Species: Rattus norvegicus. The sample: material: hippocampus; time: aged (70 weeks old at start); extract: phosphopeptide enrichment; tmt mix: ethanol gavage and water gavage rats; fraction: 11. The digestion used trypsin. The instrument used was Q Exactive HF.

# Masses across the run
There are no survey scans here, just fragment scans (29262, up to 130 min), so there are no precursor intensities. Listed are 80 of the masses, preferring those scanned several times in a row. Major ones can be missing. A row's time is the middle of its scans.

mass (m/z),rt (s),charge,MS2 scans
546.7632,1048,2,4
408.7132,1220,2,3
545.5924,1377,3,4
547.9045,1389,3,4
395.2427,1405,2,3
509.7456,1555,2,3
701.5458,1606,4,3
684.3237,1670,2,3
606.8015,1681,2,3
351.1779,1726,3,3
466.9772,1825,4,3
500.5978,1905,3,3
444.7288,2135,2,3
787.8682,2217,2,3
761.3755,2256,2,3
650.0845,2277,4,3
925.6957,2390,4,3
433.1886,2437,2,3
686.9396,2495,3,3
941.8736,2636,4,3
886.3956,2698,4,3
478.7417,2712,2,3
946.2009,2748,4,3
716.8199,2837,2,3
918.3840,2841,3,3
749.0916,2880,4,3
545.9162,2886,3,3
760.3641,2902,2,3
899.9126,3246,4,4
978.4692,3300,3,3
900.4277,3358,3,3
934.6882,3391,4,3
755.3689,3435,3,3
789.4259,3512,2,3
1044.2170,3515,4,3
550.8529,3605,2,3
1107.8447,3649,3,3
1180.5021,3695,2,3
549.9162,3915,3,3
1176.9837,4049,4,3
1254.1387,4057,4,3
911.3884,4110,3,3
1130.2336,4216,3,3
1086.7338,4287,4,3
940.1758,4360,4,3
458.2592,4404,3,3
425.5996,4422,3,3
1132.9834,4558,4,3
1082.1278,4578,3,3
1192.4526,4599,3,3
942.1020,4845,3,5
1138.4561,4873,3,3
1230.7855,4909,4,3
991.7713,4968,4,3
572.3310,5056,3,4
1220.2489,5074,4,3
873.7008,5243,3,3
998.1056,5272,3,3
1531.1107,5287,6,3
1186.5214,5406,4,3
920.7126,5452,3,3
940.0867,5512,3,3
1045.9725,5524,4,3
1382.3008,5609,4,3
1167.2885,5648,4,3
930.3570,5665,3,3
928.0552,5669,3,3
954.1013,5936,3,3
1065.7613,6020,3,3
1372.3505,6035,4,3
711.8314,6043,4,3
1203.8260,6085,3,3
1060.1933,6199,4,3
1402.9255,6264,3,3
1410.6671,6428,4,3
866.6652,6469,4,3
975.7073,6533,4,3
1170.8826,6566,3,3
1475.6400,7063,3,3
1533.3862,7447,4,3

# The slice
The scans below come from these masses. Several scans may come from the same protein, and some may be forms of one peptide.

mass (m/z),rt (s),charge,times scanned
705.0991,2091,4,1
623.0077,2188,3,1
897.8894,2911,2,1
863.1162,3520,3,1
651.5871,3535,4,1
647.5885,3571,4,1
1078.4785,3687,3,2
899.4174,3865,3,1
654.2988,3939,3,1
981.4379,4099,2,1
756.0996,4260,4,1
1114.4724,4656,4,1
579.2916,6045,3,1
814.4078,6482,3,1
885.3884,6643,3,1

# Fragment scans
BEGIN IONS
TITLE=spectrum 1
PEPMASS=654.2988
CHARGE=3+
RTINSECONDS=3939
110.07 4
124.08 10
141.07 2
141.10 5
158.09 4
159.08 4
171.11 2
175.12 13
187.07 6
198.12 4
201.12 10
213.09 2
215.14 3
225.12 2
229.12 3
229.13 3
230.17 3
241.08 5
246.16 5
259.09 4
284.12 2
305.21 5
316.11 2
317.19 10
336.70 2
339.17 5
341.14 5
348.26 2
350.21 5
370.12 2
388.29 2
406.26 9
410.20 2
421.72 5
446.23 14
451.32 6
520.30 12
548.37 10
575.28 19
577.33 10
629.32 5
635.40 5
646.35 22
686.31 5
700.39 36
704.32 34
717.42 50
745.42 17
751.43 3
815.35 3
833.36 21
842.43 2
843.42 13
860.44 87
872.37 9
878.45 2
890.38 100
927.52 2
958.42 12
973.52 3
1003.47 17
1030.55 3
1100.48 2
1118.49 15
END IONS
Top hit: [TMTpro]-TNGS[Phospho]VDLGEEEEAAR (0.99)
Source protein: 55 kDa erythrocyte membrane protein (Mpp1, Q6F6B2)
Peak labels:
mz,ion
158.09,y1-NH3
159.08,int. GE-CO
171.11,int. LG
175.12,y1
187.07,int. GE
201.12,int. DL-CO
229.12,int. DL
229.13,y2-NH3
241.08,int. EE-H2O
246.16,y2
259.09,int. EE
305.21,whole tag
316.11,int. GEE
317.19,y3
406.26,b1
446.23,y4
520.30,b2
575.28,y5
577.33,b3
646.35,b4-H3PO4
686.31,y6-H2O
704.32,y6
745.42,b5-H3PO4
815.35,y7-H2O
833.36,y7
860.44,b6-H3PO4
872.37,y8-H2O
890.38,y8
958.42,b6
973.52,b7-H3PO4
1003.47,y9
1030.55,b8-H3PO4
1100.48,y10-H2O
1118.49,y10

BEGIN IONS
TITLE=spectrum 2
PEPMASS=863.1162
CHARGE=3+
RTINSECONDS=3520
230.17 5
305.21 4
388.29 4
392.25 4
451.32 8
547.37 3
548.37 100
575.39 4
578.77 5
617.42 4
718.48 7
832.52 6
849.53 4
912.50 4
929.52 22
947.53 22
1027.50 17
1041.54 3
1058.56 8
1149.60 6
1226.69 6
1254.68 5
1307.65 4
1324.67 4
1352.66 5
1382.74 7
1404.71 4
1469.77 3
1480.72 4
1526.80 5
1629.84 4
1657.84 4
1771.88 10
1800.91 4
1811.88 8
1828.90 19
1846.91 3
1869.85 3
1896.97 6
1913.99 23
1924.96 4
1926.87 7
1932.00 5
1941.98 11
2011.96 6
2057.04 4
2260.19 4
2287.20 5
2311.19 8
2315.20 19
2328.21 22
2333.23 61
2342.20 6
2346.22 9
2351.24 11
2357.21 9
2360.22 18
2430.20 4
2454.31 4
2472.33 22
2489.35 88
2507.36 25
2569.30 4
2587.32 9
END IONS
Top hit: [TMTpro]-RRS[Phospho]QDEPVQSGMNGIPK[TMTpro] (0.99)
Source protein: Sarcoplasmic/endoplasmic reticulum calcium ATPase regulator ARLN (Arln, Q498U0)
Peak labels:
mz,ion
305.21,whole tag
451.32,y1
548.37,y2
578.77,b6²⁺
617.42,b2
718.48,y4
832.52,y5
929.52,b5-H3PO4
1027.50,b5
1058.56,b6-H3PO4
1254.68,b8-H3PO4
1324.67,a8
1352.66,b8
1382.74,b9-H3PO4
1469.77,b10-H3PO4
1480.72,b9
1526.80,b11-H3PO4
1657.84,b12-H3PO4
1771.88,b13-H3PO4
1828.90,b14-H3PO4
1869.85,b13
1926.87,b14
1941.98,b15-H3PO4
2587.32,p

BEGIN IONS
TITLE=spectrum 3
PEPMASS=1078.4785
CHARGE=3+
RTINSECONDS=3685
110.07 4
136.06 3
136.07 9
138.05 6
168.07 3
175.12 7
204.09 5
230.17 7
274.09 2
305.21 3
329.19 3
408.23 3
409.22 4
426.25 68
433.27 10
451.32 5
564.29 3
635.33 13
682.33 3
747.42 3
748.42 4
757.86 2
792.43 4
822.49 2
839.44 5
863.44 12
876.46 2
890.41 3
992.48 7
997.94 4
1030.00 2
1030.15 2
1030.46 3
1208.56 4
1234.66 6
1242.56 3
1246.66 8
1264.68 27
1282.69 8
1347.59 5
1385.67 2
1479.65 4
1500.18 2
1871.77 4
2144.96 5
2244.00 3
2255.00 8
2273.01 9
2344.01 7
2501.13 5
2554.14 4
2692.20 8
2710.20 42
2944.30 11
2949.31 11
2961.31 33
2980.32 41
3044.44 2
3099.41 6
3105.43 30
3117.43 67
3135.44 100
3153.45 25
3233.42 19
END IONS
Top hit: [TMTpro]-QSDLDESESC[Carbamidomethyl]TAEDGATSRPLSS[Phospho]PPGR (0.85)
Source protein: Adhesion G protein-coupled receptor L1 (Adgrl1, O88917)
Peak labels:
mz,ion
175.12,y1
305.21,whole tag
329.19,y3
408.23,y4-H2O
409.22,y4-NH3
426.25,y4
433.27,b1
635.33,b3
748.42,b4
792.43,y8-H3PO4
863.44,b5
890.41,y8
992.48,b6
1208.56,b8
1264.68,y13-H3PO4
1871.77,b14
2273.01,y22-H3PO4
2344.01,b19
2501.13,y24-H3PO4
2554.14,b21
2710.20,b23-H3PO4
2961.31,b26-H3PO4
3233.42,p

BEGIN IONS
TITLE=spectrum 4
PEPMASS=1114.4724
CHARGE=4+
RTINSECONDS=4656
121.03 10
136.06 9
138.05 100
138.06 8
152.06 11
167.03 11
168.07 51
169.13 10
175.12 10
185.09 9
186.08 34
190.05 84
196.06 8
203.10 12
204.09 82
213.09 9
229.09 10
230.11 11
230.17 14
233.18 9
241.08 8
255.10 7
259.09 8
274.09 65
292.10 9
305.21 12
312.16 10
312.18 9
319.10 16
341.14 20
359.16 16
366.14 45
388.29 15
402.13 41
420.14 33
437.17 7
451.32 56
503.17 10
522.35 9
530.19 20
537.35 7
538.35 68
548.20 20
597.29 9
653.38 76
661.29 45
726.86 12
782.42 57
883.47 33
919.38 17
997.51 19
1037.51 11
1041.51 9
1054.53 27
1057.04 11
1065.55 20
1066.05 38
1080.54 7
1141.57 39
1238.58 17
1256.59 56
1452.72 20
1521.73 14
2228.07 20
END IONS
Top hit: [Acetyl]-M[Oxidation]ETQLSNGPTC[Carbamidomethyl]NNTANGPTTVNNNC[Carbamidomethyl]SS[Phospho]PVDSGNTEDSK[TMTpro] (0.65) or [Acetyl]-M[Oxidation]ETQLSNGPT[Phospho]C[Carbamidomethyl]NNTANGPTTVNNNC[Carbamidomethyl]SSPVDSGNTEDSK[TMTpro] (0.05) or [Acetyl]-M[Oxidation]ETQLSNGPTC[Carbamidomethyl]NNTANGPTTVNNNC[Carbamidomethyl]S[Phospho]SPVDSGNTEDSK[TMTpro] (0.05) or [Acetyl]-M[Oxidation]ETQLSNGPTC[Carbamidomethyl]NNT[Phospho]ANGPTTVNNNC[Carbamidomethyl]SSPVDSGNTEDSK[TMTpro] (0.05)
Source protein: ELAV-like protein 2 (Elavl2, Q8CH84), if the peptide is right
Peak labels (top candidate):
mz,ion
185.09,int. TT-H2O
190.05,b1
203.10,int. TT
229.09,int. NN
230.11,int. TQ
255.10,b2-CH4SO
305.21,whole tag
312.16,int. PVD
319.10,b2
341.14,int. ETQ-H2O
359.16,int. ETQ
402.13,b3-H2O
420.14,b3
451.32,y1
503.17,int. NNNC[Carbamidomethyl]
530.19,b4-H2O
538.35,y2
548.20,b4
597.29,b5-CH4SO
653.38,y3
661.29,b5
726.86,y11²⁺
782.42,y4
883.47,y5
919.38,b8
997.51,y6
1037.51,y7-NH3
1054.53,y7
1141.57,y8
1238.58,y9-H2O
1256.59,y9
1452.72,y11
1521.73,y12-H3PO4

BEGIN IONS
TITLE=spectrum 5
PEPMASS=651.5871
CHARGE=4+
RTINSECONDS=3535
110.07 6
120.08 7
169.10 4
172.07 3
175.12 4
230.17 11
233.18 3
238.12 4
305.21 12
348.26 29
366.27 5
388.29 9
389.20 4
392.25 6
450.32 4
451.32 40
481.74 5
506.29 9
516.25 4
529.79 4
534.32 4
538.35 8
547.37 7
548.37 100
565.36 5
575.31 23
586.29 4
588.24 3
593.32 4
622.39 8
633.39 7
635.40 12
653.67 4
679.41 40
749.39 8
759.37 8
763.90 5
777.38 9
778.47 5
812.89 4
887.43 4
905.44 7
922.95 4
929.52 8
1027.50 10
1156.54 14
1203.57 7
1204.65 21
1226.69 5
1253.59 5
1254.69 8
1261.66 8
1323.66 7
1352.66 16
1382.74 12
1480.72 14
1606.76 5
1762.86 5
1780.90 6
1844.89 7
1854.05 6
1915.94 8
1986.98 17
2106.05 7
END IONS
Against scan 2, the neutral mass is about 15.99 Da heavier. Shared peaks include scan 2's b5, b8, b9, y1 and y2.
Top hit: [TMTpro]-RRS[Phospho]QDEPVQSGM[Oxidation]NGIPK[TMTpro] (0.99)
Source protein: Sarcoplasmic/endoplasmic reticulum calcium ATPase regulator ARLN (Arln, Q498U0)
Peak labels:
mz,ion
305.21,whole tag
451.32,y1
529.79,b6-H3PO4²⁺
548.37,y2
763.90,b11-H3PO4²⁺
812.89,b11²⁺
922.95,b14-H3PO4²⁺
929.52,b5-H3PO4
1027.50,b5
1156.54,b6
1253.59,b7
1254.69,b8-H3PO4
1352.66,b8
1382.74,b9-H3PO4
1480.72,b9
1606.76,b11-H2O
1844.89,b14-H3PO4

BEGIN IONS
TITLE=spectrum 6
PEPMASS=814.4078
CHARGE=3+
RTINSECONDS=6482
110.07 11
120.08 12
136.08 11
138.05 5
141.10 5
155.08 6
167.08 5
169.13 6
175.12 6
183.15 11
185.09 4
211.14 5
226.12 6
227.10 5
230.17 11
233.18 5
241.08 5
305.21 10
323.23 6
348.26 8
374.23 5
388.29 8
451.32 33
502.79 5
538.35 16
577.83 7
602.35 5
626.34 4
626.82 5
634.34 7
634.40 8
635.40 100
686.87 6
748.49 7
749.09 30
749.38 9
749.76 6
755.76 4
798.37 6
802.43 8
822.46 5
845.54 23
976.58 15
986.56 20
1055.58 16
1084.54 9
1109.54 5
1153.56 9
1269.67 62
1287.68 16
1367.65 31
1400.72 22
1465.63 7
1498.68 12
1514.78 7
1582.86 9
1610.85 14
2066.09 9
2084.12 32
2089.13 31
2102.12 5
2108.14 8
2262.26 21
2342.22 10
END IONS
Top hit: [TMTpro]-S[Phospho]LDRLDS[Phospho]VDMPLPSK[TMTpro] (0.99)
Source protein: Disks large-associated protein 4 (Dlgap4, P97839)
Peak labels:
mz,ion
305.21,whole tag
451.32,y1
538.35,y2
602.35,b3-H3PO4
626.82,b8-H3PO4²⁺
635.40,y3
748.49,y4
798.37,b11-H3PO4²⁺
822.46,y12-H3PO4²⁺
845.54,y5
976.58,y6
986.56,b6-H3PO4
1084.54,b6
1153.56,b7-H3PO4
1367.65,b9-H3PO4
1465.63,b9
1498.68,b10-H3PO4

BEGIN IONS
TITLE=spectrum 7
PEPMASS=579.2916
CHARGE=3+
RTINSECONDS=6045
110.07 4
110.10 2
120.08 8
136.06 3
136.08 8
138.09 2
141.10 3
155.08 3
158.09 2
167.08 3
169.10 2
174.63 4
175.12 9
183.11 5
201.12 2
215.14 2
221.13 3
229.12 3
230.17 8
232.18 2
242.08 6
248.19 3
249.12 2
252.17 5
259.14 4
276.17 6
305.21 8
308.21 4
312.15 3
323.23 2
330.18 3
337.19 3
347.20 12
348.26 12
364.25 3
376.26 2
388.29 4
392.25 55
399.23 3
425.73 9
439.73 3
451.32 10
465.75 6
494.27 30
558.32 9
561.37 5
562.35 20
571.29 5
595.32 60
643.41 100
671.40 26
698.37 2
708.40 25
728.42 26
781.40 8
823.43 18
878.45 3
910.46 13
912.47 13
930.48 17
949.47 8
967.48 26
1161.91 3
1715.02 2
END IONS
Top hit: [TMTpro]-SPS[Phospho]LGSDLTFATR (0.98)
Source protein: Beta-2-syntrophin (Sntb2, D3ZMX6)
Peak labels:
mz,ion
120.08,imm. F
158.09,y1-NH3
175.12,y1
201.12,int. DL-CO
215.14,int. LT
221.13,int. TF-CO
229.12,int. DL
249.12,int. TF
259.14,y2-NH3
276.17,y2
305.21,whole tag
330.18,y3-NH3
347.20,y3
364.25,a1
392.25,b1
494.27,y4
558.32,b3-H3PO4
595.32,y5
671.40,b4-H3PO4
708.40,y6
728.42,b5-H3PO4
823.43,y7
910.46,y8
930.48,b7-H3PO4
949.47,y9-H2O
967.48,y9

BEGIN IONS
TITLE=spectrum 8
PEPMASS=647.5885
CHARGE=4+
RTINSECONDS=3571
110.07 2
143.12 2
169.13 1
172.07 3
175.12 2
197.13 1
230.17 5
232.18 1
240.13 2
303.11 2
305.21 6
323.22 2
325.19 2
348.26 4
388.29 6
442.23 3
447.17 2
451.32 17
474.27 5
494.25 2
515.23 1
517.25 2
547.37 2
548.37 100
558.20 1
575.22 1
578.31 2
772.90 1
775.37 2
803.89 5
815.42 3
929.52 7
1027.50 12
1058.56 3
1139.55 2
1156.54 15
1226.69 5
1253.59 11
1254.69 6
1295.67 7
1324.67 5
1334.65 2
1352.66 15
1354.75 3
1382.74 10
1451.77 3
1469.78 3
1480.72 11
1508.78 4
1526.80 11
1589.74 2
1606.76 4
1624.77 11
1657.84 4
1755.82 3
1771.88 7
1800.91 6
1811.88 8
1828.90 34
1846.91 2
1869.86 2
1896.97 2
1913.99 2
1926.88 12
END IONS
The same neutral mass as scan 2, at another charge. The peaks in common include that scan's b5, b8, b9, b13, b14, y1 and y2.
Top hit: [TMTpro]-RRS[Phospho]QDEPVQSGMNGIPK[TMTpro] (0.99)
Source protein: Sarcoplasmic/endoplasmic reticulum calcium ATPase regulator ARLN (Arln, Q498U0)
Peak labels:
mz,ion
169.13,int. PV-CO
172.07,int. NG
197.13,int. PV
303.11,int. GMN
305.21,whole tag
325.19,int. PVQ
451.32,y1
494.25,b9³⁺
548.37,y2
578.31,b7-H3PO4²⁺
775.37,b10-H2O²⁺
803.89,b11-H2O²⁺
929.52,b5-H3PO4
1027.50,b5
1058.56,b6-H3PO4
1156.54,b6
1253.59,b7
1254.69,b8-H3PO4
1324.67,a8
1334.65,b8-H2O
1352.66,b8
1382.74,b9-H3PO4
1469.78,b10-H3PO4
1480.72,b9
1526.80,b11-H3PO4
1606.76,b11-H2O
1624.77,b11
1657.84,b12-H3PO4
1755.82,b12
1771.88,b13-H3PO4
1828.90,b14-H3PO4
1869.86,b13
1926.88,b14

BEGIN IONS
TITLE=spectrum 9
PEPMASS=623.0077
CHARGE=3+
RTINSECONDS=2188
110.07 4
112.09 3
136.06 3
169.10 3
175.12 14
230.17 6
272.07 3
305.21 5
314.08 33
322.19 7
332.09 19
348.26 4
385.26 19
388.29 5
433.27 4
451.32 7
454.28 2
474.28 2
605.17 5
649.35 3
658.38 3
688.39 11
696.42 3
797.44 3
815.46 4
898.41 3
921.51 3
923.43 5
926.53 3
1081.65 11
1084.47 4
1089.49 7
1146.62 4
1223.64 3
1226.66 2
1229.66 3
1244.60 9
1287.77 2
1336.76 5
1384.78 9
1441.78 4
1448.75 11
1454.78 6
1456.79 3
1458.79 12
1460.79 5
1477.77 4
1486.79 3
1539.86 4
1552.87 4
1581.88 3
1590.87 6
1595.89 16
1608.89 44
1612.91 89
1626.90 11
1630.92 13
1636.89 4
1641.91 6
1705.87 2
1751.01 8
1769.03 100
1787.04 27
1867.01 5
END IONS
Top hit: [TMTpro]-QSEK[TMTpro]PHS[Phospho]PLR (0.90)
Source protein: Spen family transcriptional repressor (Spen, F1M816)
Peak labels:
mz,ion
110.07,imm. H
112.09,imm. R-NH3
175.12,y1
305.21,whole tag
385.26,y3
433.27,b1
454.28,y4-H3PO4
649.35,b3
658.38,b6²⁺
688.39,y6-H3PO4
1081.65,b4
1336.76,y9-H3PO4
1384.78,b7-H3PO4
1867.01,p

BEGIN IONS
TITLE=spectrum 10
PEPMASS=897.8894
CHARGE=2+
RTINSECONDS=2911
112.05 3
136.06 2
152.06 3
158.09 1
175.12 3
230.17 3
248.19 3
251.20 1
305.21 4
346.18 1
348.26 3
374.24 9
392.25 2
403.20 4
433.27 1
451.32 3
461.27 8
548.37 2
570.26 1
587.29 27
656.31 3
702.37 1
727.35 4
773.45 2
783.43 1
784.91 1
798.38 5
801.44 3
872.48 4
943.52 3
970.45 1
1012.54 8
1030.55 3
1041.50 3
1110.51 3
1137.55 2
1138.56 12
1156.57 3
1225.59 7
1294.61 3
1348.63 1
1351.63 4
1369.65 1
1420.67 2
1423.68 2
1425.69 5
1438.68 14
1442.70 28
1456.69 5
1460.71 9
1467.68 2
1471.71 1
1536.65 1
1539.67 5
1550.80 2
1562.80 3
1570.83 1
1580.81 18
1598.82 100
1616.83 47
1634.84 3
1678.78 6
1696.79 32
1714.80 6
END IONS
Top hit: [TMTpro]-S[Phospho]SPGSVAAS[Phospho]PSGGGGR (0.55) or [TMTpro]-SS[Phospho]PGSVAAS[Phospho]PSGGGGR (0.40)
Source protein: Oxysterol-binding protein (Osbpl10, F1LWM8)
Peak labels (top candidate):
mz,ion
158.09,y1-NH3
175.12,y1
305.21,whole tag
346.18,y4
403.20,y5
461.27,b2-H3PO4
570.26,y7-NH3
587.29,y7
702.37,b5-H3PO4
727.35,y9-H3PO4
798.38,y10-H3PO4
801.44,b6-H3PO4
872.48,b7-H3PO4
943.52,b8-H3PO4
970.45,b7
1110.51,b9-H3PO4
1138.56,y14-H3PO4
1225.59,y15-H3PO4

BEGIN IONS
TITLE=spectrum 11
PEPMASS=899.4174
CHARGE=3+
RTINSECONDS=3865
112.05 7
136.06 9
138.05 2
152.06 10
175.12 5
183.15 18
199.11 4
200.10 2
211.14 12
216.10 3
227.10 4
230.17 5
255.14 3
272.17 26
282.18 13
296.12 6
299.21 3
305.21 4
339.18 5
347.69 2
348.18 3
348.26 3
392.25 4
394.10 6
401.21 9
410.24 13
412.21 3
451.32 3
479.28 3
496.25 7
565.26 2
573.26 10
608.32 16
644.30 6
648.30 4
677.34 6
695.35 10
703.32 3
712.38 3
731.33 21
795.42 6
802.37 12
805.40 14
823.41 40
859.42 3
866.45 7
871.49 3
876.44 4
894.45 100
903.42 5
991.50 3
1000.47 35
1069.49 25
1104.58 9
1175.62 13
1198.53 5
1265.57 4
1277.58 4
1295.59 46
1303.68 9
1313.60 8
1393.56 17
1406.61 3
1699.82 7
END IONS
Top hit: [TMTpro]-SSESQAPLAQPES[Phospho]PTASAGDEPR (0.99)
Source protein: ubiquitinyl hydrolase 1 (Otud7b, A0A0G2K5N0)
Peak labels:
mz,ion
175.12,y1
183.15,int. PL-CO
199.11,int. PT
200.10,int. QA
211.14,int. PL
216.10,int. SQ
227.10,int. PE
255.14,y2-NH3
272.17,y2
282.18,int. APL
305.21,whole tag
392.25,b1
394.10,int. PES[Phospho]
401.21,y3
410.24,int. QAPL
479.28,b2
573.26,y5
608.32,b3
644.30,y6
648.30,y13-H3PO4²⁺
677.34,b4-H2O
695.35,b4
731.33,y7
795.42,a5
802.37,y8
805.40,b5-H2O
823.41,b5
866.45,a6
876.44,b6-H2O
894.45,b6
903.42,y9
991.50,b7
1000.47,y10
1069.49,y11-H3PO4
1104.58,b8
1175.62,b9
1198.53,y12-H3PO4
1295.59,y13-H3PO4
1303.68,b10
1393.56,y13

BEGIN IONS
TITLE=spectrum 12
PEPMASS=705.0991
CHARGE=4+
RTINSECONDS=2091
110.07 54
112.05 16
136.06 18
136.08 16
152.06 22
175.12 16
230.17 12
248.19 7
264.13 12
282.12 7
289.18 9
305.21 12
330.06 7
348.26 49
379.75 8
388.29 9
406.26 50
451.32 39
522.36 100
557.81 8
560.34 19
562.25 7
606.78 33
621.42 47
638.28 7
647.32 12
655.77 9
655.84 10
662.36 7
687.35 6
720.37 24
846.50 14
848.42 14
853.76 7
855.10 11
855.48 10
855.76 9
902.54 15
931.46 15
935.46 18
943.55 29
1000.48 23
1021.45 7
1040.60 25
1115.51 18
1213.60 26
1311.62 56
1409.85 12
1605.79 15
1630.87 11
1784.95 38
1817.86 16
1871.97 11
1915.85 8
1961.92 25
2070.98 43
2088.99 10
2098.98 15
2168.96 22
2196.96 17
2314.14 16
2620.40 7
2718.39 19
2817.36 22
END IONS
Top hit: [TMTpro]-TPGC[Carbamidomethyl]QSPGPGHRS[Phospho]PDSGHVAK[TMTpro] (0.99)
Source protein: Axin-1 (Axin1, O70239)
Peak labels:
mz,ion
110.07,imm. H
282.12,int. SGH
305.21,whole tag
379.75,y4²⁺
406.26,b1
451.32,y1
522.36,y2
557.81,y8²⁺
560.34,b3
621.42,y3
720.37,b4
848.42,b5
902.54,y6
935.46,b6
1021.45,b17-H2O²⁺
1605.79,b13-H3PO4
1630.87,y13-H3PO4
1784.95,y15-H3PO4
1817.86,b15-H3PO4
1871.97,y16-H3PO4
1915.85,b15
1961.92,b17-H3PO4
2098.98,b18-H3PO4
2168.96,a18
2196.96,b18
2314.14,y20-H3PO4
2817.36,p

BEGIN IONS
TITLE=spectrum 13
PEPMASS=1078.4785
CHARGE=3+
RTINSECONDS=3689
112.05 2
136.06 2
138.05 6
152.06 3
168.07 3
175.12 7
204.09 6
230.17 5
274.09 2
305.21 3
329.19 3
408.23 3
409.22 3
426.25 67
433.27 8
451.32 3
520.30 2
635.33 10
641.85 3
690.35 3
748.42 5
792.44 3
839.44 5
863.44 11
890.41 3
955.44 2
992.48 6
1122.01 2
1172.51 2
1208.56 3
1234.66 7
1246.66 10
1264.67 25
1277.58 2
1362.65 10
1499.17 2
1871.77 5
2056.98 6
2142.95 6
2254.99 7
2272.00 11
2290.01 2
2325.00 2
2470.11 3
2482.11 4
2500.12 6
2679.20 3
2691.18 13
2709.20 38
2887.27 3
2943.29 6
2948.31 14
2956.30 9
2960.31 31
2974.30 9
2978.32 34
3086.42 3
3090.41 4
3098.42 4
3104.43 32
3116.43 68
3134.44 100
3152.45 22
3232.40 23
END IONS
Same precursor as scan 3 and at about the same time. Shared peaks include scan 3's b5, b6, b8, b14, y1, y3, y4 and y8.
Top hit: [TMTpro]-QSDLDESESC[Carbamidomethyl]TAEDGATSRPLSS[Phospho]PPGR (0.90) or [TMTpro]-QSDLDESESC[Carbamidomethyl]TAEDGATSRPLS[Phospho]SPPGR (0.10)
Source protein: Adhesion G protein-coupled receptor L1 (Adgrl1, O88917)
Peak labels (top candidate):
mz,ion
175.12,y1
305.21,whole tag
329.19,y3
408.23,y4-H2O
409.22,y4-NH3
426.25,y4
433.27,b1
520.30,b2
635.33,b3
690.35,y14-H3PO4²⁺
748.42,b4
792.44,y8-H3PO4
863.44,b5
890.41,y8
992.48,b6
1172.51,b19²⁺
1208.56,b8
1264.67,y13-H3PO4
1277.58,b21²⁺
1362.65,y13
1871.77,b14

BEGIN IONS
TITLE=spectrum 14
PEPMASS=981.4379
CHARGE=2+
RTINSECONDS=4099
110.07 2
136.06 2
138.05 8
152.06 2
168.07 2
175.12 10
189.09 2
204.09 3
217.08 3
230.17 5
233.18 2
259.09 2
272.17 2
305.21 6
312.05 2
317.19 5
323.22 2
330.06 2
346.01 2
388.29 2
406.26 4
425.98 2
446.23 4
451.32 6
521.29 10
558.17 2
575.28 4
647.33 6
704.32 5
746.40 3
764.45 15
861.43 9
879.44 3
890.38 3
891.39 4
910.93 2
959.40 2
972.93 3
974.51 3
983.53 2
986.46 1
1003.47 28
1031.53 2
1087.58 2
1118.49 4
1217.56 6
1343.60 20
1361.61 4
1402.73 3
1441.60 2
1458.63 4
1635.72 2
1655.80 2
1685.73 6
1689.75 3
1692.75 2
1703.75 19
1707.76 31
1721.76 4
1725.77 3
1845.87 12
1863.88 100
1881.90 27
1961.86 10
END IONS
Against scan 1, this peptide measures about 0.99 Da heavier. The peaks in common include scan 1's y1, y3, y4, y5, y6, y8, y9 and y10. Moved by the same mass: scan 1's b2 to 521.29, b6 to 959.40.
Top hit: [TMTpro]-TN[Deamidated]GS[Phospho]VDLGEEEEAAR (0.90)
Source protein: 55 kDa erythrocyte membrane protein (Mpp1, Q6F6B2)
Peak labels:
mz,ion
175.12,y1
305.21,whole tag
317.19,y3
406.26,b1
446.23,y4
521.29,b2
575.28,y5
647.33,b4-H3PO4
704.32,y6
746.40,b5-H3PO4
861.43,b6-H3PO4
890.38,y8
959.40,b6
972.93,p-NH3²⁺
974.51,b7-H3PO4
1003.47,y9
1031.53,b8-H3PO4
1118.49,y10
1217.56,y11
1343.60,y13-H3PO4
1458.63,y14-H3PO4
1961.86,p

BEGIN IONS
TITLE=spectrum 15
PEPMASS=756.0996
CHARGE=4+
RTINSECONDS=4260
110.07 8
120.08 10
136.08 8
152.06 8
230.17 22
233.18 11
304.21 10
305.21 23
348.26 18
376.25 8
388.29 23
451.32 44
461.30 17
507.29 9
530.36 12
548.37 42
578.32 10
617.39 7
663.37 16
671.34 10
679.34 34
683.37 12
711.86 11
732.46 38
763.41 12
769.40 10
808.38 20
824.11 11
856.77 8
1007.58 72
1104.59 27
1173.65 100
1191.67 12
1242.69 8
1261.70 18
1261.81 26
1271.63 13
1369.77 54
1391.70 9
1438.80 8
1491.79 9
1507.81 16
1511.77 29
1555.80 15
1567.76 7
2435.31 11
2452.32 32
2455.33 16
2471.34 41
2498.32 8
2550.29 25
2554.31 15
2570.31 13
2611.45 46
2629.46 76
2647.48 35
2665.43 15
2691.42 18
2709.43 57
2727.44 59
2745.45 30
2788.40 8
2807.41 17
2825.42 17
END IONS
Top hit: [TMTpro]-AMGDEDS[Phospho]DESGGGS[Phospho]PK[TMTpro]PSPK[TMTpro] selected as M+1 (0.45) or [TMTpro]-AMGDEDSDES[Phospho]GGGS[Phospho]PK[TMTpro]PSPK[TMTpro] selected as M+1 (0.30) or [TMTpro]-AMGDEDS[Phospho]DES[Phospho]GGGSPK[TMTpro]PSPK[TMTpro] selected as M+1 (0.15)
Source protein: Disks large-associated protein 4 (Dlgap4, P97839)
Peak labels (top candidate):
mz,ion
305.21,whole tag
348.26,a1
376.25,b1
451.32,y1
507.29,b2
530.36,y2-H2O
548.37,y2
617.39,y3-H2O
679.34,b4
732.46,y4
763.41,y9-NH3²⁺
808.38,b5
1261.81,y6

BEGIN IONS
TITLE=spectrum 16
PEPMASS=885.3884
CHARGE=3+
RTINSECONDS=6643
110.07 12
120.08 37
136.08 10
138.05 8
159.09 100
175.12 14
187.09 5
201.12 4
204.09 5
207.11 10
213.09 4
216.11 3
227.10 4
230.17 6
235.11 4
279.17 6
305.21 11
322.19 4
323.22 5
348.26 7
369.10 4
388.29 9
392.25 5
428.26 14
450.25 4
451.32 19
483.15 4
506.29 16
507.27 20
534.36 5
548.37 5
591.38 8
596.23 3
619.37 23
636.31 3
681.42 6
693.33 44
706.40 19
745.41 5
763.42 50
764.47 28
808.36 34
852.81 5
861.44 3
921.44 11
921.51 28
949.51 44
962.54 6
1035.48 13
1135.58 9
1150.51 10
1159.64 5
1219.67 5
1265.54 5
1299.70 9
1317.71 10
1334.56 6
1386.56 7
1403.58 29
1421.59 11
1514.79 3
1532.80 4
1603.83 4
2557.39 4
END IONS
Top hit: [TMTpro]-SNISGWWSS[Phospho]DDNLDGEGGAFR (0.80) or [TMTpro]-SNISGWWS[Phospho]SDDNLDGEGGAFR (0.20)
Source protein: Disks large-associated protein 4 (Dlgap4, P97839)
Peak labels (top candidate):
mz,ion
120.08,imm. F
159.09,imm. W
175.12,y1
201.12,int. IS
305.21,whole tag
322.19,y2
392.25,b1
450.25,y4
506.29,b2
507.27,y5
591.38,a3
619.37,b3
636.31,y6
693.33,y7
706.40,b4
745.41,b5-H2O
763.42,b5
808.36,y8
921.44,y9
921.51,a6
949.51,b6
1035.48,y10
1135.58,b7
1150.51,y11
1265.54,y12
1334.56,y13-H3PO4
1421.59,y14-H3PO4

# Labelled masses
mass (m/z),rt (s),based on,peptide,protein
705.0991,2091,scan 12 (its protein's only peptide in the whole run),[TMTpro]-TPGC[Carbamidomethyl]QSPGPGHRS[Phospho]PDSGHVAK[TMTpro],Axin1 (rests on one peptide)
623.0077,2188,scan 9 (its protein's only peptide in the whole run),[TMTpro]-QSEK[TMTpro]PHS[Phospho]PLR,Spen (rests on one peptide)
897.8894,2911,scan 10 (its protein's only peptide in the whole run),[TMTpro]-S[Phospho]SPGSVAAS[Phospho]PSGGGGR (site uncertain),Osbpl10 (rests on one peptide)
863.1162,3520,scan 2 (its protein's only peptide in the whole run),[TMTpro]-RRS[Phospho]QDEPVQSGMNGIPK[TMTpro],Arln (rests on one peptide)
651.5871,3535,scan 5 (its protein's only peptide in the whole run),[TMTpro]-RRS[Phospho]QDEPVQSGM[Oxidation]NGIPK[TMTpro],Arln (rests on one peptide)
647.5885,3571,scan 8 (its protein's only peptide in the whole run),[TMTpro]-RRS[Phospho]QDEPVQSGMNGIPK[TMTpro],Arln (rests on one peptide)
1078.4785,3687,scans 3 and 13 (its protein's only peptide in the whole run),[TMTpro]-QSDLDESESC[Carbamidomethyl]TAEDGATSRPLSS[Phospho]PPGR (site uncertain),Adgrl1 (rests on one peptide)
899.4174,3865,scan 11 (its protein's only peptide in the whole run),[TMTpro]-SSESQAPLAQPES[Phospho]PTASAGDEPR,Otud7b (rests on one peptide)
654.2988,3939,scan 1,[TMTpro]-TNGS[Phospho]VDLGEEEEAAR,Mpp1
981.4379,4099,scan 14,[TMTpro]-TN[Deamidated]GS[Phospho]VDLGEEEEAAR,Mpp1
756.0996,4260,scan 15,[TMTpro]-AMGDEDS[Phospho]DESGGGS[Phospho]PK[TMTpro]PSPK[TMTpro] selected as M+1 (site uncertain),Dlgap4
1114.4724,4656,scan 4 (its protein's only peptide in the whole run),[Acetyl]-M[Oxidation]ETQLSNGPTC[Carbamidomethyl]NNTANGPTTVNNNC[Carbamidomethyl]SS[Phospho]PVDSGNTEDSK[TMTpro] (uncertain),"Elavl2, if the peptide is right (rests on one peptide)"
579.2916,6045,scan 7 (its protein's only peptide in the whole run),[TMTpro]-SPS[Phospho]LGSDLTFATR,Sntb2 (rests on one peptide)
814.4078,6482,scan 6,[TMTpro]-S[Phospho]LDRLDS[Phospho]VDMPLPSK[TMTpro],Dlgap4
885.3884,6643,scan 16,[TMTpro]-SNISGWWSS[Phospho]DDNLDGEGGAFR (site uncertain),Dlgap4

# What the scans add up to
- Scans 6, 15 and 16: 3 peptides of Disks large-associated protein 4 (Dlgap4, P97839). These scans cover residues 199-219, 371-390 and 415-429 of its 992 residues.